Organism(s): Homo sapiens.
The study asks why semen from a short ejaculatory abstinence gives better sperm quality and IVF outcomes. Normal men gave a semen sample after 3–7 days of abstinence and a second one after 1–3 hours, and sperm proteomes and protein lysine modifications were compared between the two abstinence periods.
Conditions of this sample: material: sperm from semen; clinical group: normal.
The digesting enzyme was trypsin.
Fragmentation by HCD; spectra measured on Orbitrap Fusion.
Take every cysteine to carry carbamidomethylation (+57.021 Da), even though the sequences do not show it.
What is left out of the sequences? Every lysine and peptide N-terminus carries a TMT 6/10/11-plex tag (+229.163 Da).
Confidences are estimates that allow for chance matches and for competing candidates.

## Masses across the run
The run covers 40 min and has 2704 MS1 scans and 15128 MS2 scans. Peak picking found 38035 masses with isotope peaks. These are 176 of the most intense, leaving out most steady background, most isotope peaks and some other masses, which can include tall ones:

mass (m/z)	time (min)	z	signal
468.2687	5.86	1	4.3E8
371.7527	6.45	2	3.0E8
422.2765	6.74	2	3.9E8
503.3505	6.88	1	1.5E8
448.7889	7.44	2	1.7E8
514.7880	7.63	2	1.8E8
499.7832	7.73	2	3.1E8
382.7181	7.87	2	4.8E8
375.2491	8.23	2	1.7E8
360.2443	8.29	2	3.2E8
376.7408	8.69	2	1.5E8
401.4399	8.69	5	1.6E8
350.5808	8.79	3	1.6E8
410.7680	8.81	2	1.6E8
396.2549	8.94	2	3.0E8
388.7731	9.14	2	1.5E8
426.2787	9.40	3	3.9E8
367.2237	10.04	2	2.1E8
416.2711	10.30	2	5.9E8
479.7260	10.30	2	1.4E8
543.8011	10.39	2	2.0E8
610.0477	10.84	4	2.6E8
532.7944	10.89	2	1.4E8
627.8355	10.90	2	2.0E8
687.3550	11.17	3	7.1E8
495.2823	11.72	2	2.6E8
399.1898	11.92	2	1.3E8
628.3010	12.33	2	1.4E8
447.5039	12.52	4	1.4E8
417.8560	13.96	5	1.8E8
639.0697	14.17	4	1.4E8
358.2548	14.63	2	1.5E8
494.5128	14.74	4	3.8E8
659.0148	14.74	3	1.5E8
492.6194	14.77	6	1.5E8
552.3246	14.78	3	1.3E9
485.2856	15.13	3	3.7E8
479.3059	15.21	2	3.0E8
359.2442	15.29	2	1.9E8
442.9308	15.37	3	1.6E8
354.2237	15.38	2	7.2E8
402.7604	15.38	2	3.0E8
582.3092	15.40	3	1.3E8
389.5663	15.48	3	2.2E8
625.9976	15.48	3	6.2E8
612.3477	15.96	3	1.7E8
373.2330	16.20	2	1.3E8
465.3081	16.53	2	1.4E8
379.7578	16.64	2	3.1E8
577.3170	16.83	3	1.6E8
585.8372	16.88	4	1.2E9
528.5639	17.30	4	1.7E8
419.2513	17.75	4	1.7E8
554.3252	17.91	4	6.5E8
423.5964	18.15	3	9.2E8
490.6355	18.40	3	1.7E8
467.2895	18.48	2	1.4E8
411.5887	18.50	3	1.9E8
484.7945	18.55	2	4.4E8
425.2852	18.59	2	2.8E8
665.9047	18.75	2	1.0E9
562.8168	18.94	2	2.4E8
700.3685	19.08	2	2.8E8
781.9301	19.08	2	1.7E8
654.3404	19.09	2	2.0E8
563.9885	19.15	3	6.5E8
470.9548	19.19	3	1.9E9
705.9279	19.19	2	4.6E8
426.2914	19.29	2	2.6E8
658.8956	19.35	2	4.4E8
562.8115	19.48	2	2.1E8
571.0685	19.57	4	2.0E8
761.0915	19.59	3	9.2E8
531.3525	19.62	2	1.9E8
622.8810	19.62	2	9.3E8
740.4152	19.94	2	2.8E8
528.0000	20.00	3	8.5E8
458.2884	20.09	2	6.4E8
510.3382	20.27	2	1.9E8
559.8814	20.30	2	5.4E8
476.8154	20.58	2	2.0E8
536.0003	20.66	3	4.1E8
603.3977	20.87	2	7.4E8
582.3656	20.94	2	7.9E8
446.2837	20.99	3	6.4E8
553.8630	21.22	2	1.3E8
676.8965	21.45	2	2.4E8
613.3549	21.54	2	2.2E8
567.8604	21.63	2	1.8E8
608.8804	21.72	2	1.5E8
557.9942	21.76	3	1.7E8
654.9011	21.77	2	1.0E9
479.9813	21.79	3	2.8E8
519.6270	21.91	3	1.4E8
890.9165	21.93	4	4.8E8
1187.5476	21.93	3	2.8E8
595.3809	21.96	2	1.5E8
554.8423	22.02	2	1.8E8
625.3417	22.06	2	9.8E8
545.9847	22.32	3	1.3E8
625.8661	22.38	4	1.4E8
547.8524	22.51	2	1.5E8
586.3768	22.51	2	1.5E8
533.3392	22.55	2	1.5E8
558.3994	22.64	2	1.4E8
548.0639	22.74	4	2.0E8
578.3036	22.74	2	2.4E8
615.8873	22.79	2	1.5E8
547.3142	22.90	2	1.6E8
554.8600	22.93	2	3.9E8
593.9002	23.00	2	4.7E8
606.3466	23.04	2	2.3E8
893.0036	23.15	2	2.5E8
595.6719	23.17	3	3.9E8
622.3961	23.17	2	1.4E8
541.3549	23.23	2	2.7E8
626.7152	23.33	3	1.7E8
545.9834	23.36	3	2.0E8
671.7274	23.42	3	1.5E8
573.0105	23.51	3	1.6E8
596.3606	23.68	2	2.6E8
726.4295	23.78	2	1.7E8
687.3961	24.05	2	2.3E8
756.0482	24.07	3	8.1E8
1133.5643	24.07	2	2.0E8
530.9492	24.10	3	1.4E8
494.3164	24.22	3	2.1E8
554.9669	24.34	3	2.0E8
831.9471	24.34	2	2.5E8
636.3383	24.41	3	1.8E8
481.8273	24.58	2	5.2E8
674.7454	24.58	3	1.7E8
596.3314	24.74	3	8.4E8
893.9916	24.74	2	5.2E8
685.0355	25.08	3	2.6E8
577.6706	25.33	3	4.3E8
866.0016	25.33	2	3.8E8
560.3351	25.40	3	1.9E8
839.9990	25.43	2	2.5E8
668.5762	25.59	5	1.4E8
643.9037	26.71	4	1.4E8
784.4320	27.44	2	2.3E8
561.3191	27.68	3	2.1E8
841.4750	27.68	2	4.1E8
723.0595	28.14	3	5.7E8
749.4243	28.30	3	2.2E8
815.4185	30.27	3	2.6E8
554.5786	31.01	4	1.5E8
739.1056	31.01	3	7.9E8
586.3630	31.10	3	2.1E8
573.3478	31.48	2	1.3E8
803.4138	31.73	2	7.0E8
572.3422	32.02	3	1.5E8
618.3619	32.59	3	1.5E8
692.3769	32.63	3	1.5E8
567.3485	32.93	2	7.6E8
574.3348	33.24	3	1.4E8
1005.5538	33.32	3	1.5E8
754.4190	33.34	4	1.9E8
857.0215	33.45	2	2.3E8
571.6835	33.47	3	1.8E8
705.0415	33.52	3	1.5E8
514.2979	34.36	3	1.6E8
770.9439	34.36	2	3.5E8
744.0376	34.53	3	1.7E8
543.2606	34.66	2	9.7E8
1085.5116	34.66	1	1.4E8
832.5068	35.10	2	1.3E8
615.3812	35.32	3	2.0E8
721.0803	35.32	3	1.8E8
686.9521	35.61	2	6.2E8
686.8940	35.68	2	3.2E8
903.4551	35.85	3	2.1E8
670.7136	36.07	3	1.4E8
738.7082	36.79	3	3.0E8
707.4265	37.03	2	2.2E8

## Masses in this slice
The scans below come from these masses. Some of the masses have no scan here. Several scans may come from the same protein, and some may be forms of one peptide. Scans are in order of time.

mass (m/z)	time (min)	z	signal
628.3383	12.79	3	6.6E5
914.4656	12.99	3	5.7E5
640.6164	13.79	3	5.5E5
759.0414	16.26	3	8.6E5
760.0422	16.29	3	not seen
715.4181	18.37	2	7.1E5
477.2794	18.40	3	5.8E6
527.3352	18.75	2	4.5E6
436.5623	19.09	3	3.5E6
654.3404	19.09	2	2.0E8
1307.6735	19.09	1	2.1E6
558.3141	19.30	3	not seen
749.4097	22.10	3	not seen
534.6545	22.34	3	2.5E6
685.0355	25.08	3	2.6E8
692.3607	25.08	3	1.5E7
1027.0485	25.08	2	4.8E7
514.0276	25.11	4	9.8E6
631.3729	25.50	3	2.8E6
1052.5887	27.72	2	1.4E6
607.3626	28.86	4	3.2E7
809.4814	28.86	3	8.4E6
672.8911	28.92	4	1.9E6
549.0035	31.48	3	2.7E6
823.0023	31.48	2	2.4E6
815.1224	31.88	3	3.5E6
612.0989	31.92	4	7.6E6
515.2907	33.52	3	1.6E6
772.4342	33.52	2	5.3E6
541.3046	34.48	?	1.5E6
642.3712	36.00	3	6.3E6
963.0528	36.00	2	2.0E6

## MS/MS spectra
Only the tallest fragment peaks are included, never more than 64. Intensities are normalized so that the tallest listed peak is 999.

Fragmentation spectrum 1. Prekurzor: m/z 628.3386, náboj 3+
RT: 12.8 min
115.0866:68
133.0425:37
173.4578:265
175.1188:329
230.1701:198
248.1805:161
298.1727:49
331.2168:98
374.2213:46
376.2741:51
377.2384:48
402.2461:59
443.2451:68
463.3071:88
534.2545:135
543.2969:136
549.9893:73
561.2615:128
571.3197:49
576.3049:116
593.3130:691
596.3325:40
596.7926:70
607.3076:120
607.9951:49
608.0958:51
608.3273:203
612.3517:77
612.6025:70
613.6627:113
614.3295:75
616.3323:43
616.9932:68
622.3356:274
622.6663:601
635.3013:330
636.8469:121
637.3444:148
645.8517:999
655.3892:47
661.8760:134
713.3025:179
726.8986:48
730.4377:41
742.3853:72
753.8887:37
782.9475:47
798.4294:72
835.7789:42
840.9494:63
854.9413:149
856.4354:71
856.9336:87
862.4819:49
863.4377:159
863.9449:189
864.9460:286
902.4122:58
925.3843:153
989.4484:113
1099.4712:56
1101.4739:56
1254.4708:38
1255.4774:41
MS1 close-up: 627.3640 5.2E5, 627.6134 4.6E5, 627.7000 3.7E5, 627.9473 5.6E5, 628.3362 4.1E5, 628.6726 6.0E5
Ranking:
1. FTDTRKDEQER - 30%
From: Elongation factor 2 (EEF2, P13639), if the peptide is right
Peak labels: 645.8517 (y8++) | 593.3130 (b3) | 622.6663 (precursor-NH3+++) | 175.1188 (y1) | 622.3356 (precursor-H2O+++) | 230.1701 (cleaved tag) | 854.9413 (b10++) | 637.3444 (y8-NH3++) | 661.8760 (b7++) | 561.2615 (y4) | 636.8469 (y8-H2O++) | 377.2384 (b1) | 730.4377 (DTRK internal) | 753.8887 (y10++)
Likely also present: SGCTPCSCDPQGAVR/3 at m/z 627.61, with 374.2213 (b2) | 402.2461 (y4) | 534.2545 (b3) | 635.3013 (b4) | 742.3853 (y7) | 902.4122 (y8) | 989.4484 (y9) | 1254.4708 (b9)

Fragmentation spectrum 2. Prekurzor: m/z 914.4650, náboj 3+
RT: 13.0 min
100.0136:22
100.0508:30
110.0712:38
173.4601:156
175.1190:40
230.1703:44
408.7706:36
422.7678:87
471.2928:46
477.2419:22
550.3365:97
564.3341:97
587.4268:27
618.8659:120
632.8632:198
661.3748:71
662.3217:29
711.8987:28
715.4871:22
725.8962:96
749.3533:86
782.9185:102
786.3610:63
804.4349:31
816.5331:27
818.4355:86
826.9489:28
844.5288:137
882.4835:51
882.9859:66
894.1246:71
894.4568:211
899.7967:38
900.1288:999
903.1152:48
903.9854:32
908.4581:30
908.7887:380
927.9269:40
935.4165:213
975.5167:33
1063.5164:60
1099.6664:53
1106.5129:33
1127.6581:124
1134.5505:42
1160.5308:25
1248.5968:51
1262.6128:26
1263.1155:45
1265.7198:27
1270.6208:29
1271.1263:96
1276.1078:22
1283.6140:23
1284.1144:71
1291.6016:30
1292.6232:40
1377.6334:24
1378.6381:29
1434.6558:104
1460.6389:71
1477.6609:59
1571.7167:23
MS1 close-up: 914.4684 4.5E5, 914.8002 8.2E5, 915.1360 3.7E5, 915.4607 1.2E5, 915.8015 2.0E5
Ranking: no confident match

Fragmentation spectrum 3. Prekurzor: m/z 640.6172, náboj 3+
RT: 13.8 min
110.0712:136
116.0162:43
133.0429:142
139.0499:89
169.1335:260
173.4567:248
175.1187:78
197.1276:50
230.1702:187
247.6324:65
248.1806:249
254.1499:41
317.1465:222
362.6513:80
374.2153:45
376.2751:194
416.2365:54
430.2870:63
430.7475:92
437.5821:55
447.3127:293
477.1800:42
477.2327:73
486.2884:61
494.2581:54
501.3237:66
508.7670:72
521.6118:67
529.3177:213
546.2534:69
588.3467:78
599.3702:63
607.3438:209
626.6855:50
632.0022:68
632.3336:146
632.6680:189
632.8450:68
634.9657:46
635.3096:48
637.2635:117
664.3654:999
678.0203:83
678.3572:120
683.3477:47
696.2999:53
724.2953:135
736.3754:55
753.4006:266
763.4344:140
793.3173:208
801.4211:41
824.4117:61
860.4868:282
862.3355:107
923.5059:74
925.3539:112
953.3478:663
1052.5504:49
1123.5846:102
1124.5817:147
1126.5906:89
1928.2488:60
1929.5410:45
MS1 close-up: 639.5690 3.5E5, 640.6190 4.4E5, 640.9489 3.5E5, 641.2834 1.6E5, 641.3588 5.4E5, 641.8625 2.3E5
Ranking:
1. SCCSCCPLGCAK with an M+2 precursor - 90%
From: Metallothionein-1H (MT1H, P80294) (or a close relative)
Peak labels: 664.3654 (y4) | 447.3127 (y2) | 607.3438 (y3) | 376.2751 (y1) | 230.1702 (cleaved tag) | 133.0429 (imm C(cam)) | 724.2953 (b4) | 637.2635 (b3) | 477.2327 (b2) | 430.2870 (y2-NH3) | 696.2999 (a4)

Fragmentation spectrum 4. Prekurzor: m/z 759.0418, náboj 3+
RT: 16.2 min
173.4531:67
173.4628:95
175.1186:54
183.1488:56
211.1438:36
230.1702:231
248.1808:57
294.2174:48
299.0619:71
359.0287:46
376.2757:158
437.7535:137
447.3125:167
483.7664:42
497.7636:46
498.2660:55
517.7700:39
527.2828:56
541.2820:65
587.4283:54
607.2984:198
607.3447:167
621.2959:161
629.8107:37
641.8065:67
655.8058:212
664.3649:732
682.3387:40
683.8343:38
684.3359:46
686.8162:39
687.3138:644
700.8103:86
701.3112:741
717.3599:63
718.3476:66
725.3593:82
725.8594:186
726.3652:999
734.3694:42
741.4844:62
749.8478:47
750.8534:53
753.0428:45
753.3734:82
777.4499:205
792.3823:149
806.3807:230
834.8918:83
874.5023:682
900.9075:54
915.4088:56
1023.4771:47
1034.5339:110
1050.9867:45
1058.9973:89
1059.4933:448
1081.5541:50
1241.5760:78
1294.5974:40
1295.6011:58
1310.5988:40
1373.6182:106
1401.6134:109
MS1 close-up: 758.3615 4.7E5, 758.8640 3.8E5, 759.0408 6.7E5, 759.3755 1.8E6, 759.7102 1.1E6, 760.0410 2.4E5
Ranking:
1. KSCCSCCPLGCAK - 99%
From: Metallothionein-1H (MT1H, P80294) (or a close relative)
Peak labels: 701.3112 (b7++) | 664.3649 (y4) | 874.5023 (y6) | 230.1702 (cleaved tag) | 806.3807 (b9++) | 777.4499 (y5) | 447.3125 (y2) | 607.3447 (y3) | 621.2959 (b6++) | 376.2757 (y1) | 437.7535 (y6++) | 1034.5339 (y7) | 1401.6134 (b7) | 1373.6182 (a7) | 834.8918 (b10++) | 753.3734 (precursor-NH3+++) | 1241.5760 (b6) | 541.2820 (b5++) | 183.1488 (PL-CO internal) | 498.2660 (b4++ iso1) | 587.4283 (b1) | 1081.5541 (b5) | 294.2174 (b1++) | 497.7636 (b4++) | 753.0428 (precursor-H2O+++) | 517.7700 (y7++) | 211.1438 (PL internal)

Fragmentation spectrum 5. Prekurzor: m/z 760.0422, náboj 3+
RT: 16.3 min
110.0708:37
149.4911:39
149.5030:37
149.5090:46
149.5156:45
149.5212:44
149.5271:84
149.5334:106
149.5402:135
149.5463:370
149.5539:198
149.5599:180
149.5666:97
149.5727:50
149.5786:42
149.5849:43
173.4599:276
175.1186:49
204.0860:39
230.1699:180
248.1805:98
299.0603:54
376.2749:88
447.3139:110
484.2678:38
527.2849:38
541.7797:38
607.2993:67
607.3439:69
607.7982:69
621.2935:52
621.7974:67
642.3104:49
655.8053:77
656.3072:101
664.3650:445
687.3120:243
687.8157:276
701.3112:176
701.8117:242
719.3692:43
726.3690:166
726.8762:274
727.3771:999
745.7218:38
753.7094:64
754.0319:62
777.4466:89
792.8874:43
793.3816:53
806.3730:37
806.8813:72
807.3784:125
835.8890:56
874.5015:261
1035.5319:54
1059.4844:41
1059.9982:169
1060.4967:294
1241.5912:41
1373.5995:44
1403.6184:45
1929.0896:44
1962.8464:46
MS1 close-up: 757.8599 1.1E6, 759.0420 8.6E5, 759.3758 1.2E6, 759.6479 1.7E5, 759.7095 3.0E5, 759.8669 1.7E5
Ranking:
1. KSCCSCCPLGCAK with an M+3 precursor - 99%
From: Metallothionein-1H (MT1H, P80294) (or a close relative)
Peak labels: 664.3650 (y4) | 874.5015 (y6) | 701.8117 (b7++ iso1) | 230.1699 (cleaved tag) | 701.3112 (b7++) | 807.3784 (b9++ iso2) | 447.3139 (y2) | 777.4466 (y5) | 376.2749 (y1) | 806.8813 (b9++ iso1) | 607.3439 (y3) | 621.7974 (b6++ iso1) | 621.2935 (b6++) | 1241.5912 (b6) | 806.3730 (b9++)

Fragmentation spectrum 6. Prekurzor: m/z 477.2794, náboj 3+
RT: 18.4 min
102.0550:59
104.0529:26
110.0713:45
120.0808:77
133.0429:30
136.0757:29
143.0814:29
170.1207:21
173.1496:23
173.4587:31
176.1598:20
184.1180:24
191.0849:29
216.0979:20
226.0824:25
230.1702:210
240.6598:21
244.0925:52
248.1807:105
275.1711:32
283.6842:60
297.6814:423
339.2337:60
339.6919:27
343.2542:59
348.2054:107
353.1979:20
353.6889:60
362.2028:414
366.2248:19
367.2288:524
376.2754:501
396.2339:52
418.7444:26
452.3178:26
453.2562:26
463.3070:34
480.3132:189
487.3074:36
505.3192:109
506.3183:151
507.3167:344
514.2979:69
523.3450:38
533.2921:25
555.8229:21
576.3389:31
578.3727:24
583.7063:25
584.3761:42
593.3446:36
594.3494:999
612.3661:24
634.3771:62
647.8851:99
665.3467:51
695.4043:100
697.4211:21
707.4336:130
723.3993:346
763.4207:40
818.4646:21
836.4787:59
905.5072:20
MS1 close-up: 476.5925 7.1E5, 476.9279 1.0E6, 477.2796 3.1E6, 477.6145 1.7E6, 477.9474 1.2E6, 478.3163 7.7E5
Ranking:
1. HINELSMK - 99%
From: TBC1 domain family member 15 (TBC1D15, Q8TC07)
Peak labels: 594.3494 (b3) | 367.2288 (b1) | 376.2754 (y1) | 297.6814 (b3++) | 362.2028 (b4++) | 723.3993 (b4) | 507.3167 (y2) | 230.1702 (cleaved tag) | 480.3132 (b2) | 707.4336 (y4) | 695.4043 (a4) | 339.2337 (a1) | 353.6889 (b4-NH3++) | 102.0550 (imm E) | 836.4787 (b5) | 244.0925 (NE internal) | 110.0713 (imm H) | 576.3389 (y3-H2O) | 104.0529 (imm M) | 452.3178 (a2) | 418.7444 (b5++) | 453.2562 (b6-H2O++) | 226.0824 (NE-H2O internal) | 184.1180 (b1++) | 240.6598 (b2++) | 818.4646 (b5-H2O) | 216.0979 (NE-CO internal) | 905.5072 (b6-H2O) | 353.1979 (b4-H2O++)

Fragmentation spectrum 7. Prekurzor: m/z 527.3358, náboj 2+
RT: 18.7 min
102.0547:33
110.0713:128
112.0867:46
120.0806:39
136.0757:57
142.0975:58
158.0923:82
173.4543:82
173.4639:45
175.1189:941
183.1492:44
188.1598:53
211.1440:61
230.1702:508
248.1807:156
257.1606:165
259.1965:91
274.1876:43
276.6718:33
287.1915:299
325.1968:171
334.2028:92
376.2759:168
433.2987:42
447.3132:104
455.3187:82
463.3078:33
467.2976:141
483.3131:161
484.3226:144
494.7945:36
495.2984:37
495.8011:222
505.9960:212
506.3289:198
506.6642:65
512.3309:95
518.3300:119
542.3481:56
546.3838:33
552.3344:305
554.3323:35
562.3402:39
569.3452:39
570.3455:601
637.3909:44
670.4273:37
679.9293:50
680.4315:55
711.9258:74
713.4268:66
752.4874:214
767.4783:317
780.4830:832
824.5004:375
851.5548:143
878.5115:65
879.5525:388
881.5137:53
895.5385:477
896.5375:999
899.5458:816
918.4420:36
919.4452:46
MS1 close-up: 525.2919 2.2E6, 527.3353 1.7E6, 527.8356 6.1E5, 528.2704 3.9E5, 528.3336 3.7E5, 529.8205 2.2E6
Ranking:
1. GPVSPLVR - 99%
From: Zinc finger HIT domain-containing protein 2 (ZNHIT2, Q9UHR6)
Peak labels: 175.1189 (y1) | 780.4830 (b6) | 570.3455 (b4) | 230.1702 (cleaved tag) | 879.5525 (b7) | 767.4783 (y7) | 552.3344 (b4-H2O) | 287.1915 (b1) | 752.4874 (a6) | 257.1606 (y2-NH3) | 483.3131 (b3) | 484.3226 (y4) | 851.5548 (a7) | 467.2976 (y4-NH3) | 518.3300 (precursor-H2O++) | 259.1965 (a1) | 455.3187 (a3) | 158.0923 (y1-NH3) | 211.1440 (PL internal) | 542.3481 (a4) | 112.0867 (imm R-NH3) | 183.1492 (PL-CO internal) | 274.1876 (y2) | 670.4273 (y6) | 554.3323 (y5-NH3)

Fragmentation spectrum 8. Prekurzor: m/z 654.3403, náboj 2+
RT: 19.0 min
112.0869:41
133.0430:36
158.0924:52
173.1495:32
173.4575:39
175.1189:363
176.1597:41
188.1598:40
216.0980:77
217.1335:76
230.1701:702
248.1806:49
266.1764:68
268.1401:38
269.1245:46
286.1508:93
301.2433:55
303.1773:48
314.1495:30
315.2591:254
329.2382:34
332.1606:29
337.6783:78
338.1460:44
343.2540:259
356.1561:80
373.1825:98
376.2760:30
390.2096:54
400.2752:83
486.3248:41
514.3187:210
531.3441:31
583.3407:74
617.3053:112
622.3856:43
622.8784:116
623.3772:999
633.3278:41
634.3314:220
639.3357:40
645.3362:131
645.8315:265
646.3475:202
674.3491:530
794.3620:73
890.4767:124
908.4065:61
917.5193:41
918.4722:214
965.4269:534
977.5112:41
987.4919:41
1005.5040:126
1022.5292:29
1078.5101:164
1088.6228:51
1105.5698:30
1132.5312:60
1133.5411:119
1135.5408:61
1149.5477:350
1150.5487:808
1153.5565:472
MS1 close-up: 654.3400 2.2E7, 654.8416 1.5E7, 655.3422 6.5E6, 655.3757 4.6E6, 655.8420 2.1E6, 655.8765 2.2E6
Ranking:
1. IGNCPFSQR - 99%
From: Chloride intracellular channel protein 1 (CLIC1, O00299) (or a close relative)
Peak labels: 230.1701 (cleaved tag) | 965.4269 (y8) | 674.3491 (b4) | 175.1189 (y1) | 645.8315 (precursor-NH3++) | 343.2540 (b1) | 315.2591 (a1) | 634.3314 (y5) | 918.4722 (b6) | 514.3187 (b3) | 645.3362 (precursor-H2O++) | 1005.5040 (b7) | 890.4767 (a6) | 617.3053 (y5-NH3) | 373.1825 (y3-NH3) | 286.1508 (y2-NH3) | 400.2752 (b2) | 216.0980 (SQ internal) | 794.3620 (y6) | 908.4065 (y7) | 390.2096 (y3) | 158.0924 (y1-NH3) | 303.1773 (y2) | 112.0869 (imm R-NH3) | 486.3248 (a3) | 987.4919 (b7-H2O) | 977.5112 (a7) | 133.0430 (imm C(cam)) | 314.1495 (PFS-H2O internal) | 332.1606 (PFS internal)

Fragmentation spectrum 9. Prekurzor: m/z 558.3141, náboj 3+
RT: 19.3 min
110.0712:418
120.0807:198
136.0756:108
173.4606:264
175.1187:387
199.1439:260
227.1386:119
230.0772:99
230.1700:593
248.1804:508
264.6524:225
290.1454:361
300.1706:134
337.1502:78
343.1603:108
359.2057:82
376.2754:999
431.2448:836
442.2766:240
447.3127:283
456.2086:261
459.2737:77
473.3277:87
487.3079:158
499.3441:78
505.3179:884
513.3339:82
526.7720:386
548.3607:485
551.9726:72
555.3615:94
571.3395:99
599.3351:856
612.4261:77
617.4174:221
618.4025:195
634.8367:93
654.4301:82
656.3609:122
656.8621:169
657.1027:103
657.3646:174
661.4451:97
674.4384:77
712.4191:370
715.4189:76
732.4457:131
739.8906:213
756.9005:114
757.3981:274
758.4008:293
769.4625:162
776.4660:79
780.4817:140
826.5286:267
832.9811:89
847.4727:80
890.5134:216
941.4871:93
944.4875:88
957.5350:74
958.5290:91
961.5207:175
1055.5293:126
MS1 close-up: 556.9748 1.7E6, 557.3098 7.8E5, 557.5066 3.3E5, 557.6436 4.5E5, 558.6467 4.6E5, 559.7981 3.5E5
Ranking:
1. SNPALNDNLEK - 99%
From: Chloride intracellular channel protein 1 (CLIC1, O00299)
Peak labels: 376.2754 (y1) | 505.3179 (y2) | 599.3351 (b4) | 431.2448 (b2) | 230.1700 (cleaved tag) | 712.4191 (b5) | 618.4025 (y3) | 961.5207 (y6) | 487.3079 (y2-H2O) | 732.4457 (y4) | 1055.5293 (b8) | 343.1603 (LND internal) | 571.3395 (a4) | 941.4871 (b7) | 944.4875 (y6-NH3) | 847.4727 (y5) | 715.4189 (y4-NH3)

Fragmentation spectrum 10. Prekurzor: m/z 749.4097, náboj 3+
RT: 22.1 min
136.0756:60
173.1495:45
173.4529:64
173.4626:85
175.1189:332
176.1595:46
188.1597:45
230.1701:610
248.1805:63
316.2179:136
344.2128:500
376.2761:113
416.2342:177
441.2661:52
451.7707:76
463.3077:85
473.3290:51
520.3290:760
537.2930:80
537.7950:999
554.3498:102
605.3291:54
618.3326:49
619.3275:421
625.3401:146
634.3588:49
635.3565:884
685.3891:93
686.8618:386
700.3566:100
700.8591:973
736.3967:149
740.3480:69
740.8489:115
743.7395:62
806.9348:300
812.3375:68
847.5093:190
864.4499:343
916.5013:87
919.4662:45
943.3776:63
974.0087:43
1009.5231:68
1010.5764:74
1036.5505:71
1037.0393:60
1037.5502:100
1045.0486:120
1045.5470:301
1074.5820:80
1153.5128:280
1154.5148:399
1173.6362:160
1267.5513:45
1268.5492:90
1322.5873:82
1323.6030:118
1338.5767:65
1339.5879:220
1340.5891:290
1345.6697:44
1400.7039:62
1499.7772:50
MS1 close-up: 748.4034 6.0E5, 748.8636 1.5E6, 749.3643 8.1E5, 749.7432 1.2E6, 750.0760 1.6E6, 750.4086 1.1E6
Ranking:
1. ADKEGDYYVLNGSK - 90%
From: Short/branched chain specific acyl-CoA dehydrogenase, mitochondrial (ACADSB, P45954)
Peak labels: 537.7950 (b6++) | 700.8591 (b8++) | 520.3290 (y3) | 230.1701 (cleaved tag) | 619.3275 (b7++) | 806.9348 (b10++) | 416.2342 (b2) | 376.2761 (y1) | 463.3077 (y2) | 1074.5820 (b6) | 451.7707 (b4++) | 743.7395 (precursor-NH3+++) | 1400.7039 (b8) | 136.0756 (imm Y) | 1499.7772 (b9)
Likely also present: NPIMSQCFDR/2 at m/z 748.86, with 175.1189 (y1) | 441.2661 (b2) | 554.3498 (b3) | 685.3891 (b4) | 812.3375 (y6) | 943.3776 (y7) | 1153.5128 (y9)

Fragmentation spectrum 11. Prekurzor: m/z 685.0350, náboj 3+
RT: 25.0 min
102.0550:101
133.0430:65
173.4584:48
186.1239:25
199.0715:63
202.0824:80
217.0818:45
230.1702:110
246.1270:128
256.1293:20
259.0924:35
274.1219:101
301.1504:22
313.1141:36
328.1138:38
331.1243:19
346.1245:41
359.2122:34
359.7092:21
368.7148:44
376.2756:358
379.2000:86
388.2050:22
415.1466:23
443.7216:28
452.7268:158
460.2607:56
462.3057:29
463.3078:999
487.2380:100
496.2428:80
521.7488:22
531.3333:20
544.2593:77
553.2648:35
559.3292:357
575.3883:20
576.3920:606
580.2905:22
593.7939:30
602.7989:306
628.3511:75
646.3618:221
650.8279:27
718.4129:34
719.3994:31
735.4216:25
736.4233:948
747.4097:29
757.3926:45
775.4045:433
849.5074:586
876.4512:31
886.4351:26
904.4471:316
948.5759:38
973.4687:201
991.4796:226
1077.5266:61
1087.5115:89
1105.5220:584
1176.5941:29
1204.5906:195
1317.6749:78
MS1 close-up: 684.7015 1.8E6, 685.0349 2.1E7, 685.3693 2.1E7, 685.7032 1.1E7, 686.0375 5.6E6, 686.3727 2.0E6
Ranking:
1. ETVSEESNVLCLSK - 99%
From: Elongation factor 2 (EEF2, P13639)
Peak labels: 463.3078 (y2) | 736.4233 (y4) | 576.3920 (y3) | 849.5074 (y5) | 1105.5220 (b8) | 775.4045 (b5) | 376.2756 (y1) | 559.3292 (b3) | 904.4471 (b6) | 991.4796 (b7) | 646.3618 (b4) | 973.4687 (b7-H2O) | 1204.5906 (b9) | 246.1270 (LC-CO internal) | 230.1702 (cleaved tag) | 102.0550 (imm E) | 274.1219 (LC internal) | 1087.5115 (b8-H2O) | 202.0824 (SN internal) | 1317.6749 (b10) | 628.3511 (b4-H2O) | 133.0430 (imm C(cam)) | 199.0715 (SE-H2O internal) | 1077.5266 (a8) | 460.2607 (b2) | 757.3926 (b5-H2O) | 217.0818 (SE internal) | 368.7148 (y4++) | 346.1245 (SEE internal) | 948.5759 (y6) | 328.1138 (SEE-H2O internal) | 313.1141 (ESN-H2O internal) | 259.0924 (EE internal) | 359.2122 (b1) | 718.4129 (y4-H2O) | 719.3994 (y4-NH3) | 876.4512 (a6) | 747.4097 (a5) | 1176.5941 (a9) | 886.4351 (b6-H2O) | 301.1504 (SNV internal) | 359.7092 (y4-H2O++) | 531.3333 (a3) | 331.1243 (ESN internal)

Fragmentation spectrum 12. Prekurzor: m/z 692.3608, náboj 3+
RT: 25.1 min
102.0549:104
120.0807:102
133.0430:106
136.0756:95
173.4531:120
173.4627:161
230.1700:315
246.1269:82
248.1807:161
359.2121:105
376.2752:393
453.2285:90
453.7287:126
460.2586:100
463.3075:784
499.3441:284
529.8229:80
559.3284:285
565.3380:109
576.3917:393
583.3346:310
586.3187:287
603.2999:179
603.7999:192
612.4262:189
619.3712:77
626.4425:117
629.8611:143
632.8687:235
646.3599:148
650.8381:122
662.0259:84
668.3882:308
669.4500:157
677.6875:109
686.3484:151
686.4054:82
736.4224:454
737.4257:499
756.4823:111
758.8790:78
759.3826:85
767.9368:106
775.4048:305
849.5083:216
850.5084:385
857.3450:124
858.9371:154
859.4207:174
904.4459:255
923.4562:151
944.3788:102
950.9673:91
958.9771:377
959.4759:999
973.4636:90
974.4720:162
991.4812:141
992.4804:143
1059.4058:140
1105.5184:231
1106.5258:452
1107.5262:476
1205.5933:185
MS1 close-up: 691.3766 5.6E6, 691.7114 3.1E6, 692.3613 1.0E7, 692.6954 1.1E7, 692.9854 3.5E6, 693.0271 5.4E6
Ranking: no confident match

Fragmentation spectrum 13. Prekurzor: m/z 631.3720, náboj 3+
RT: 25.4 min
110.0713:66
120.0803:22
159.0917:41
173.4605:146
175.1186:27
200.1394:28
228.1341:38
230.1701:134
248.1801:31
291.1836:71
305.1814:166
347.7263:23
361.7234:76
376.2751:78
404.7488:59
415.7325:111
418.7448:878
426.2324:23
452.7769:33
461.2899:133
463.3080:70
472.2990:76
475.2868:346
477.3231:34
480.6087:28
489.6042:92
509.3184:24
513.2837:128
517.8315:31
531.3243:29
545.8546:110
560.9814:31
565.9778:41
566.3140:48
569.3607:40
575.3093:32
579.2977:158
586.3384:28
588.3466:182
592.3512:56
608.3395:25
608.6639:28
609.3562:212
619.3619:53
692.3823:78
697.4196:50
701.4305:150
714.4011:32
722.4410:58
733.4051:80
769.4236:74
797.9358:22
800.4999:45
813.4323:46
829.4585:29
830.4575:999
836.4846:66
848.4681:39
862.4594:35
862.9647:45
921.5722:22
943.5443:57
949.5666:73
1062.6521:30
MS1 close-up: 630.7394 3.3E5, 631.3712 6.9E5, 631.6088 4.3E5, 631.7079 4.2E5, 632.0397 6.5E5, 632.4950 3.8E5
Ranking: not identified
Seems to contain ions of: DIQQHKEEAWVIGSVVAR/4 at m/z 631.61, with 175.1186 (y1) | 531.3243 (y5) | 586.3384 (b3) | 588.3466 (y6) | 701.4305 (y7) | 714.4011 (b4) | 800.4999 (y8)

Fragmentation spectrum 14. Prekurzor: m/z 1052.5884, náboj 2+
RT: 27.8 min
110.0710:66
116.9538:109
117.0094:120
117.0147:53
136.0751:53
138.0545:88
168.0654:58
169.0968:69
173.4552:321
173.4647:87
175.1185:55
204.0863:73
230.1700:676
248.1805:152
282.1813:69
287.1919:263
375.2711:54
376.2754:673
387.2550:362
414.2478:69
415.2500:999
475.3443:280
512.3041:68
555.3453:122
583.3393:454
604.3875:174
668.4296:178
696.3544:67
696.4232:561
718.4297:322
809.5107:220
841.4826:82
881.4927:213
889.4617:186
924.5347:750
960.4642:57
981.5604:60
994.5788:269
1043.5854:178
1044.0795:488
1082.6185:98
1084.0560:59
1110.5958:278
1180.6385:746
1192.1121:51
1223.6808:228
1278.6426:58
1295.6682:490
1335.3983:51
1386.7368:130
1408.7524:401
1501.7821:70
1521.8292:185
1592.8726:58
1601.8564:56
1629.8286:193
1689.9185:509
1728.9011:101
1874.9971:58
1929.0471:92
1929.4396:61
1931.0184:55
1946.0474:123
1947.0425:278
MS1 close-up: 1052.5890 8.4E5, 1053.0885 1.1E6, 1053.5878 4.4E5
Ranking:
1. GQPAIIDGELYNEVK - 99%
From: Nuclear migration protein nudC (NUDC, Q9Y266)
Peak labels: 415.2500 (b2) | 924.5347 (b7) | 1180.6385 (y8) | 230.1700 (cleaved tag) | 376.2754 (y1) | 696.4232 (b5) | 1689.9185 (y13) | 1295.6682 (y9) | 1044.0795 (precursor-NH3++) | 583.3393 (b4) | 1408.7524 (y10) | 387.2550 (a2) | 718.4297 (y4) | 475.3443 (y2) | 1110.5958 (b9) | 994.5788 (y6) | 287.1919 (b1) | 1223.6808 (b10) | 809.5107 (b6) | 881.4927 (y5) | 1629.8286 (b13) | 1521.8292 (y11) | 668.4296 (a5) | 1043.5854 (precursor-H2O++) | 604.3875 (y3) | 1386.7368 (b11) | 555.3453 (a4) | 1728.9011 (b14) | 282.1813 (PAI internal) | 169.0968 (PA internal) | 512.3041 (b3) | 981.5604 (b8) | 1278.6426 (y9-NH3) | 1592.8726 (y12) | 136.0751 (imm Y)

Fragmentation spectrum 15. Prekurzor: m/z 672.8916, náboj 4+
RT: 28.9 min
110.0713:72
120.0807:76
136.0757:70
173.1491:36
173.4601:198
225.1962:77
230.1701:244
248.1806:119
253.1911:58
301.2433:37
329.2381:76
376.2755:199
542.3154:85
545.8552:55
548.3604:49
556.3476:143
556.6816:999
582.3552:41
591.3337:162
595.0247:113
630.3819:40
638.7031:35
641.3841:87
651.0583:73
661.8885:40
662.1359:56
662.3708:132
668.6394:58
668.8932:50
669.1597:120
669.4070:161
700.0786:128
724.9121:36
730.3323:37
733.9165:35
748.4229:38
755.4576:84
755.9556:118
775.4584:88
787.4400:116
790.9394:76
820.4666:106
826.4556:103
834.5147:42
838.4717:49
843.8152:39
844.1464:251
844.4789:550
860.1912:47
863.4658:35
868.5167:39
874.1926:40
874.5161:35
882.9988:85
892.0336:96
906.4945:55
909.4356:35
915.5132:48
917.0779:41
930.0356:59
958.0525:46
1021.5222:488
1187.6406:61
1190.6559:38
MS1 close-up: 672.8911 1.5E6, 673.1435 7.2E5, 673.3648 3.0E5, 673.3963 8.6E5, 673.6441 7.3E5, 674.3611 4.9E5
Ranking:
1. VFDAIMN(+0.98)FKKEETAK - 99%
From: Elongation factor 2 (EEF2, P13639)
Peak labels: 556.6816 (y8+++) | 1021.5222 (b7) | 230.1701 (cleaved tag) | 376.2755 (y1) | 591.3337 (b3) | 662.3708 (b4) | 700.0786 (y12+++) | 787.4400 (y14+++) | 595.0247 (y9+++) | 892.0336 (y9++) | 775.4584 (b5) | 329.2381 (b1) | 120.0807 (imm F) | 668.6394 (precursor-NH3++++) | 906.4945 (b6) | 668.8932 (precursor-NH3++++ iso1) | 548.3604 (y3) | 834.5147 (y8++) | 582.3552 (y6++) | 301.2433 (a1) | 638.7031 (y10+++)

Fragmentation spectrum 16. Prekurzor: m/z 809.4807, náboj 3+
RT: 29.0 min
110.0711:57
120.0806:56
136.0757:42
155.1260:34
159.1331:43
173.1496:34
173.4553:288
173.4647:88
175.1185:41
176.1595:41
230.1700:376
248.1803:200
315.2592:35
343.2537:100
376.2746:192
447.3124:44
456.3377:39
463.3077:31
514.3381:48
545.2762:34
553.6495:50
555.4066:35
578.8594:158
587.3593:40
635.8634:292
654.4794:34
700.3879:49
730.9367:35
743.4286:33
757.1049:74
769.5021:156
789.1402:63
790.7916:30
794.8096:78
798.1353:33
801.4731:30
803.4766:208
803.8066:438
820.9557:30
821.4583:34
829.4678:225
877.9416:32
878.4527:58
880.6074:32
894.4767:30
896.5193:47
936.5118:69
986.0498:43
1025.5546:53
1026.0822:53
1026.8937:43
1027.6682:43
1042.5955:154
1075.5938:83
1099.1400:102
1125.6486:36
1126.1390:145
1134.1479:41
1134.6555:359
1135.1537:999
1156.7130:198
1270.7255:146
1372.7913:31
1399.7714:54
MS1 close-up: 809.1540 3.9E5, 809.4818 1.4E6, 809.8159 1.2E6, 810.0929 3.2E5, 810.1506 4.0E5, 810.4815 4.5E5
Ranking:
1. LLVVDRETDEFFKK - 99%
From: Na(+)/H(+) exchange regulatory cofactor NHE-RF1 (NHERF1, O14745)
Peak labels: 803.8066 (precursor-NH3+++) | 230.1700 (cleaved tag) | 635.8634 (b9++) | 829.4678 (y9++) | 803.4766 (precursor-H2O+++) | 1156.7130 (y5) | 376.2746 (y1) | 578.8594 (y5++) | 769.5021 (b5) | 1042.5955 (y13++) | 1270.7255 (b9) | 343.2537 (b1) | 936.5118 (y11++) | 120.0806 (imm F) | 1399.7714 (b10) | 1026.0822 (b13++) | 700.3879 (b10++) | 514.3381 (y4++) | 986.0498 (y12++) | 1027.6682 (y4) | 456.3377 (b2) | 315.2592 (a1) | 555.4066 (b3) | 821.4583 (y9-NH3++ iso1) | 654.4794 (b4) | 880.6074 (y3) | 463.3077 (b6++) | 1372.7913 (y7) | 820.9557 (y9-NH3++)

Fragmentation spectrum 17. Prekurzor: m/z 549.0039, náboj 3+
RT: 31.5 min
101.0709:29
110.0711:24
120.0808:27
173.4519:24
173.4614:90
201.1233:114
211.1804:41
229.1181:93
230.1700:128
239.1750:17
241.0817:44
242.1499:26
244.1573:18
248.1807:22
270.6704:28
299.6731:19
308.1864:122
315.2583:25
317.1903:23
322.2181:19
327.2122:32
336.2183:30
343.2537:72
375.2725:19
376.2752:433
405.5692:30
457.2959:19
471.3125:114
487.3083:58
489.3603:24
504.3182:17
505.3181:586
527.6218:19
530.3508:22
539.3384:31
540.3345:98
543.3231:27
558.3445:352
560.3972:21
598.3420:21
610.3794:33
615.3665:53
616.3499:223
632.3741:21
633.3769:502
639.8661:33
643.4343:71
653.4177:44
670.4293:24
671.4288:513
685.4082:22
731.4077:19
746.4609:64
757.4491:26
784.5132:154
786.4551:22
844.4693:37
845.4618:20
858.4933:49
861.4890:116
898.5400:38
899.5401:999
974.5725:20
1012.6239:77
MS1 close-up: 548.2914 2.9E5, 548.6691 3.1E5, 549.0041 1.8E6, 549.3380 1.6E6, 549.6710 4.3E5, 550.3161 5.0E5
Ranking:
1. IQSLLDIQEK - 99%
From: Ubiquitin carboxyl-terminal hydrolase 7 (USP7, Q93009)
Peak labels: 899.5401 (b6) | 505.3181 (y2) | 671.4288 (b4) | 633.3769 (y3) | 376.2752 (y1) | 558.3445 (b3) | 616.3499 (y3-NH3) | 784.5132 (b5) | 230.1700 (cleaved tag) | 308.1864 (y3-H2O++) | 861.4890 (y5) | 201.1233 (SL internal) | 471.3125 (b2) | 540.3345 (b3-H2O) | 229.1181 (LD internal) | 1012.6239 (b7) | 343.2537 (b1) | 643.4343 (a4) | 746.4609 (y4) | 487.3083 (y2-H2O) | 615.3665 (y3-H2O) | 653.4177 (b4-H2O) | 844.4693 (y5-NH3) | 101.0709 (imm Q) | 543.3231 (precursor-NH3+++) | 242.1499 (IQ internal) | 315.2583 (a1) | 317.1903 (y3++) | 530.3508 (a3) | 974.5725 (y6) | 244.1573 (y2-H2O++)

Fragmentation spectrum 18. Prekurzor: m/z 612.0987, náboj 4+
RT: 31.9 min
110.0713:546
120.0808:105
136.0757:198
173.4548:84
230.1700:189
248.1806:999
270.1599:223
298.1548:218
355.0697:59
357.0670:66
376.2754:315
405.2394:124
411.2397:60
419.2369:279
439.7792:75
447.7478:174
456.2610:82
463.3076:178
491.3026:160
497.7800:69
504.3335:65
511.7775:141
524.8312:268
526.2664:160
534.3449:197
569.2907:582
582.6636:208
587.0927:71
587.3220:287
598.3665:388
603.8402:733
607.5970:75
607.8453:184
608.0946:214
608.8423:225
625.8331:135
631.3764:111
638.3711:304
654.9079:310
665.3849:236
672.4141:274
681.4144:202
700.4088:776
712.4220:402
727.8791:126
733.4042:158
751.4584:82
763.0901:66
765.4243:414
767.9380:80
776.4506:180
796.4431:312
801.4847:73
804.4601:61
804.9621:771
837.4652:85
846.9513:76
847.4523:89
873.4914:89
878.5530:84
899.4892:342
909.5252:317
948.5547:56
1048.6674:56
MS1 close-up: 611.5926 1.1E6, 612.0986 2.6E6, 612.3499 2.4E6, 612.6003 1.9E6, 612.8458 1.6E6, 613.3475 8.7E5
Ranking:
1. KMGAPESGLAEYLFDK with an M+2 precursor - 80%
From: Ferritin heavy chain (FTH1, P02794), if the peptide is right
Peak labels: 765.4243 (b11++) | 376.2754 (y1) | 638.3711 (y3) | 665.3849 (b9++) | 608.8423 (b8++) | 136.0757 (imm Y) | 230.1700 (cleaved tag) | 491.3026 (y2) | 120.0808 (imm F) | 847.4523 (b12++ iso1) | 751.4584 (y4) | 846.9513 (b12++)

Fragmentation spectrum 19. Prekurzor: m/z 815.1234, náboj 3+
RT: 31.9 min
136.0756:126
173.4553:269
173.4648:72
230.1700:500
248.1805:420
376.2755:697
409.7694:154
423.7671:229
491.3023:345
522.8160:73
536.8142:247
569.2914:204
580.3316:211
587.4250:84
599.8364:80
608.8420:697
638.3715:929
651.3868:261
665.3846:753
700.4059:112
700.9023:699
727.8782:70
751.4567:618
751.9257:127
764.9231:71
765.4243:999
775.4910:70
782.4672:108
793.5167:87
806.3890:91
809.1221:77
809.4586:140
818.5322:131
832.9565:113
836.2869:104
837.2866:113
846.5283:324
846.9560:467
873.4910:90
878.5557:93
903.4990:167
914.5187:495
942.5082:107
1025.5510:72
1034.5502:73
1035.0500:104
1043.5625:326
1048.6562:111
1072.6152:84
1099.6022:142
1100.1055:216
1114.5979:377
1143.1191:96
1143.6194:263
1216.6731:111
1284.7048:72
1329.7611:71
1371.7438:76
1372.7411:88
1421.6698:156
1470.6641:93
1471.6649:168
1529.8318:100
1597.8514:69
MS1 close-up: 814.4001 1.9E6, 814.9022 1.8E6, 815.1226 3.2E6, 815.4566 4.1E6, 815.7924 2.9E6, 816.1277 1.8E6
Ranking:
1. KMGAPESGLAEYLFDK - 99%
From: Ferritin heavy chain (FTH1, P02794)
Peak labels: 765.4243 (b11++) | 638.3715 (y3) | 665.3846 (b9++) | 700.9023 (b10++) | 376.2755 (y1) | 608.8420 (b8++) | 751.4567 (y4) | 230.1700 (cleaved tag) | 914.5187 (y5) | 846.9560 (b12++) | 1114.5979 (y7) | 491.3023 (y2) | 1043.5625 (y6) | 846.5283 (b4) | 536.8142 (b6++) | 423.7671 (b4++) | 580.3316 (b7++) | 903.4990 (b13++) | 809.4586 (precursor-H2O+++ iso1) | 818.5322 (a4) | 136.0756 (imm Y) | 1216.6731 (b8) | 1035.0500 (b15++ iso1) | 1529.8318 (b11) | 1372.7411 (y10 iso1) | 587.4250 (b1) | 1072.6152 (b6) | 599.8364 (b8-H2O++) | 809.1221 (precursor-H2O+++) | 1371.7438 (y10) | 1034.5502 (b15++) | 1025.5510 (y6-H2O) | 1284.7048 (y9) | 1329.7611 (b9) | 775.4910 (b3)

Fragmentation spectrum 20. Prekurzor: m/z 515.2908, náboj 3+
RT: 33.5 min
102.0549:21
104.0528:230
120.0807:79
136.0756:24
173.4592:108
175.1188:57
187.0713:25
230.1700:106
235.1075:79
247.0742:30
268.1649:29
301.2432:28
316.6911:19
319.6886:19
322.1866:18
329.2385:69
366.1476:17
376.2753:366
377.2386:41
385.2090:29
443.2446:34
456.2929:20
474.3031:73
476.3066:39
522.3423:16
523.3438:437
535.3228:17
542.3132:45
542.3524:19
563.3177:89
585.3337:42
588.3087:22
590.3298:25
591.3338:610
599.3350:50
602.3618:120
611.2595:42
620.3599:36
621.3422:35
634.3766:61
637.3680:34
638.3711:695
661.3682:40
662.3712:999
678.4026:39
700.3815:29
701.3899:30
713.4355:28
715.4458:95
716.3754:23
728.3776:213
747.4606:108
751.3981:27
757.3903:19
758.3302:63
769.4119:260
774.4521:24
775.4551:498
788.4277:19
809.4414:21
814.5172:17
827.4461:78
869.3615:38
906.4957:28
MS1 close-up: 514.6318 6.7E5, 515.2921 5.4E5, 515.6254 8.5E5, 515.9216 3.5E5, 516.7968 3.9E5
Against scan 15, the neutral mass is about 1144.69 Da lighter. The peaks in common include scan 15's b1, b3, b4, b5, b6 and y1. Shifted by that mass, divided by the ion's charge: scan 15's y9++ to 319.6886 (y3++ here).
Ranking:
1. VFDAIMN(+0.98)FK - 99%
From: Elongation factor 2 (EEF2, P13639)
Peak labels: 662.3712 (b4) | 638.3711 (y3) | 591.3338 (b3) | 775.4551 (b5) | 523.3438 (y2) | 376.2753 (y1) | 769.4119 (y4) | 104.0528 (imm M) | 747.4606 (a5) | 230.1700 (cleaved tag) | 120.0807 (imm F) | 329.2385 (b1) | 634.3766 (a4) | 476.3066 (b2) | 620.3599 (y3-H2O) | 621.3422 (y3-NH3) | 247.0742 (MN(+0.98) internal) | 385.2090 (y4++) | 906.4957 (b6) | 301.2432 (a1) | 751.3981 (y4-H2O) | 187.0713 (DA internal) | 319.6886 (y3++)

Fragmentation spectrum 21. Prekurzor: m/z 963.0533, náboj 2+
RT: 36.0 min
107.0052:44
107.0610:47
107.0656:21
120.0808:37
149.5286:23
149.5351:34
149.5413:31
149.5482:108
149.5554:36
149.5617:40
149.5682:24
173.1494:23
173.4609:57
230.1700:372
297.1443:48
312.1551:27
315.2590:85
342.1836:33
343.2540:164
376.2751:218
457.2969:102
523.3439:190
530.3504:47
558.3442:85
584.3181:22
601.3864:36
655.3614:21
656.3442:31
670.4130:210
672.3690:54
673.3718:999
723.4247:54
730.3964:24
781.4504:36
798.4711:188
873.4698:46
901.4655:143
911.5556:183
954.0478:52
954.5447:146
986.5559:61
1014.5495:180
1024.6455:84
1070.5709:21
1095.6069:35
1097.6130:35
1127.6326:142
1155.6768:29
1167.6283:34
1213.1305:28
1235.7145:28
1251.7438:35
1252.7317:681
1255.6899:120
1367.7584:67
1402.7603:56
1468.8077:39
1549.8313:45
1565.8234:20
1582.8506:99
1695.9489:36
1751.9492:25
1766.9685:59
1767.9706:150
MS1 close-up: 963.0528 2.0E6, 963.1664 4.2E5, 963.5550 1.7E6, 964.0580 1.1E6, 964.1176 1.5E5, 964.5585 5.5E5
Ranking:
1. LNTDPMLLQFFK - 99%
From: Ubiquitin carboxyl-terminal hydrolase 7 (USP7, Q93009)
Peak labels: 673.3718 (b4) | 1252.7317 (y8) | 230.1700 (cleaved tag) | 376.2751 (y1) | 670.4130 (y3) | 523.3439 (y2) | 798.4711 (y4) | 911.5556 (y5) | 1014.5495 (b7) | 343.2540 (b1) | 954.5447 (precursor-NH3++) | 901.4655 (b6) | 1127.6326 (b8) | 1255.6899 (b9) | 457.2969 (b2) | 1582.8506 (y11) | 558.3442 (b3) | 315.2590 (a1) | 1024.6455 (y6) | 1367.7584 (y9) | 986.5559 (a7) | 1402.7603 (b10) | 954.0478 (precursor-H2O++) | 530.3504 (a3) | 873.4698 (a6) | 1549.8313 (b11) | 1468.8077 (y10) | 120.0808 (imm F) | 781.4504 (y4-NH3) | 342.1836 (PML internal) | 656.3442 (b4-NH3) | 1155.6768 (y7) | 1235.7145 (y8-NH3) | 730.3964 (PMLLQF internal) | 655.3614 (b4-H2O) | 1565.8234 (y11-NH3)

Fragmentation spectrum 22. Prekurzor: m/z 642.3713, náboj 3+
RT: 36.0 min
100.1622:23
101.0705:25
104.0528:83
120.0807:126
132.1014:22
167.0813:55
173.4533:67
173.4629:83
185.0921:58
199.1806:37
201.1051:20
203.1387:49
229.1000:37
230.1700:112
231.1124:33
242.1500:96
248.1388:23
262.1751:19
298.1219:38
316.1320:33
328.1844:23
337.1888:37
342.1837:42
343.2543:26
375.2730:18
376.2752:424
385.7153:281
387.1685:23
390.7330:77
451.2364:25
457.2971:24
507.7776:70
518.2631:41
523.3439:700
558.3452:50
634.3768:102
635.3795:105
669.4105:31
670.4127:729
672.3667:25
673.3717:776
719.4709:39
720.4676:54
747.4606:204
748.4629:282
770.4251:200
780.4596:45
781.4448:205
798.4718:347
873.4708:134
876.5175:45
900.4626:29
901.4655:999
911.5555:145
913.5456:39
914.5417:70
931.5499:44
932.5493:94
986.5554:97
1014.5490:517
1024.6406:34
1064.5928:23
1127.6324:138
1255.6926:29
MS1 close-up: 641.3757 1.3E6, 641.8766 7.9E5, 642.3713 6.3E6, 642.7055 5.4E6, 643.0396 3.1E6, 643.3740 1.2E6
The same neutral mass as scan 21, at another charge and at about the same time. Recurring here: that scan's b8, b9, y1, y2, y3, y4, y5 and y6.
Ranking:
1. LNTDPMLLQFFK - 99%
From: Ubiquitin carboxyl-terminal hydrolase 7 (USP7, Q93009)
Peak labels: 901.4655 (b6) | 673.3717 (b4) | 670.4127 (y3) | 523.3439 (y2) | 1014.5490 (b7) | 376.2752 (y1) | 798.4718 (y4) | 781.4448 (y4-NH3) | 770.4251 (b5) | 911.5555 (y5) | 1127.6324 (b8) | 873.4708 (a6) | 120.0807 (imm F) | 230.1700 (cleaved tag) | 986.5554 (a7) | 242.1500 (LQ internal) | 104.0528 (imm M) | 558.3452 (b3) | 780.4596 (y4-H2O) | 342.1837 (PML internal) | 229.1000 (PM internal) | 1024.6406 (y6) | 1255.6926 (b9) | 343.2543 (b1) | 101.0705 (imm Q) | 457.2971 (b2) | 201.1051 (PM-CO internal) | 262.1751 (y2++)

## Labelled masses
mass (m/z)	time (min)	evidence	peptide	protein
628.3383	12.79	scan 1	FTDTRKDEQER (only a guess)	EEF2, if the peptide is right
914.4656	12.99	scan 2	not assigned	-
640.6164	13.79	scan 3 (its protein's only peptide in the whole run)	SCCSCCPLGCAK with an M+2 precursor	MT1H (or a close relative) (rests on one peptide)
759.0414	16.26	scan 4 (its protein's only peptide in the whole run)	KSCCSCCPLGCAK	MT1H (or a close relative) (rests on one peptide)
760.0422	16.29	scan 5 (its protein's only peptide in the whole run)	KSCCSCCPLGCAK with an M+3 precursor	MT1H (or a close relative) (rests on one peptide)
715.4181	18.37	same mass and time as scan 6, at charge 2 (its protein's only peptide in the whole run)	HINELSMK	TBC1D15 (rests on one peptide)
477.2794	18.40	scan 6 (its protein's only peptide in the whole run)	HINELSMK	TBC1D15 (rests on one peptide)
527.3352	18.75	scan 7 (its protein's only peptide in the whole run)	GPVSPLVR	ZNHIT2 (rests on one peptide)
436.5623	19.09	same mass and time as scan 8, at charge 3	IGNCPFSQR	CLIC1 (or a close relative)
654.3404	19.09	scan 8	IGNCPFSQR	CLIC1 (or a close relative)
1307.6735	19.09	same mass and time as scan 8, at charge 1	IGNCPFSQR	CLIC1 (or a close relative)
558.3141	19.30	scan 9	SNPALNDNLEK	CLIC1
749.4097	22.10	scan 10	ADKEGDYYVLNGSK	ACADSB
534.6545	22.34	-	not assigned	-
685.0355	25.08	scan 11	ETVSEESNVLCLSK	EEF2
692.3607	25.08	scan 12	not assigned	-
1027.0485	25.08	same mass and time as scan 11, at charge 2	ETVSEESNVLCLSK	EEF2
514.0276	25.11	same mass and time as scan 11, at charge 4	ETVSEESNVLCLSK	EEF2
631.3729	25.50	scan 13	not assigned	-
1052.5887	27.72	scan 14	GQPAIIDGELYNEVK	NUDC
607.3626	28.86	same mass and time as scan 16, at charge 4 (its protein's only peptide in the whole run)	LLVVDRETDEFFKK	NHERF1 (rests on one peptide)
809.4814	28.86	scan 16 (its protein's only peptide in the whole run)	LLVVDRETDEFFKK	NHERF1 (rests on one peptide)
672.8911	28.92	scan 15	VFDAIMN(+0.98)FKKEETAK	EEF2
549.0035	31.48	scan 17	IQSLLDIQEK	USP7
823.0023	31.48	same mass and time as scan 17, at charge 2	IQSLLDIQEK	USP7
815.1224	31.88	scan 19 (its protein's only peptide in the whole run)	KMGAPESGLAEYLFDK	FTH1 (rests on one peptide)
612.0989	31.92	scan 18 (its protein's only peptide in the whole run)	KMGAPESGLAEYLFDK with an M+2 precursor (uncertain)	FTH1, if the peptide is right (rests on one peptide)
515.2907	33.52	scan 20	VFDAIMN(+0.98)FK	EEF2
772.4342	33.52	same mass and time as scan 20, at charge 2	VFDAIMN(+0.98)FK	EEF2
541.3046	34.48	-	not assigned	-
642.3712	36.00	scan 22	LNTDPMLLQFFK	USP7
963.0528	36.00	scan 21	LNTDPMLLQFFK	USP7

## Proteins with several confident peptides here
- Scans 3, 4 and 5: 2 peptides of Metallothionein-1H (MT1H, P80294). These scans cover residues 31-43 of its 61 residues. Each could also come from a close relative.
- Scans 8 and 9: 2 peptides of Chloride intracellular channel protein 1 (CLIC1, O00299). These scans cover residues 21-29 and 121-131 of its 241 residues. 1 of the peptides could also come from a close relative.
- Scans 11, 15 and 20: 3 peptides of Elongation factor 2 (EEF2, P13639). These scans cover residues 300-314 and 581-594 of its 858 residues. Scan 1 may belong here too.
- Scans 17, 21 and 22: 2 peptides of Ubiquitin carboxyl-terminal hydrolase 7 (USP7, Q93009). These scans cover residues 830-841 and 1024-1033 of its 1102 residues.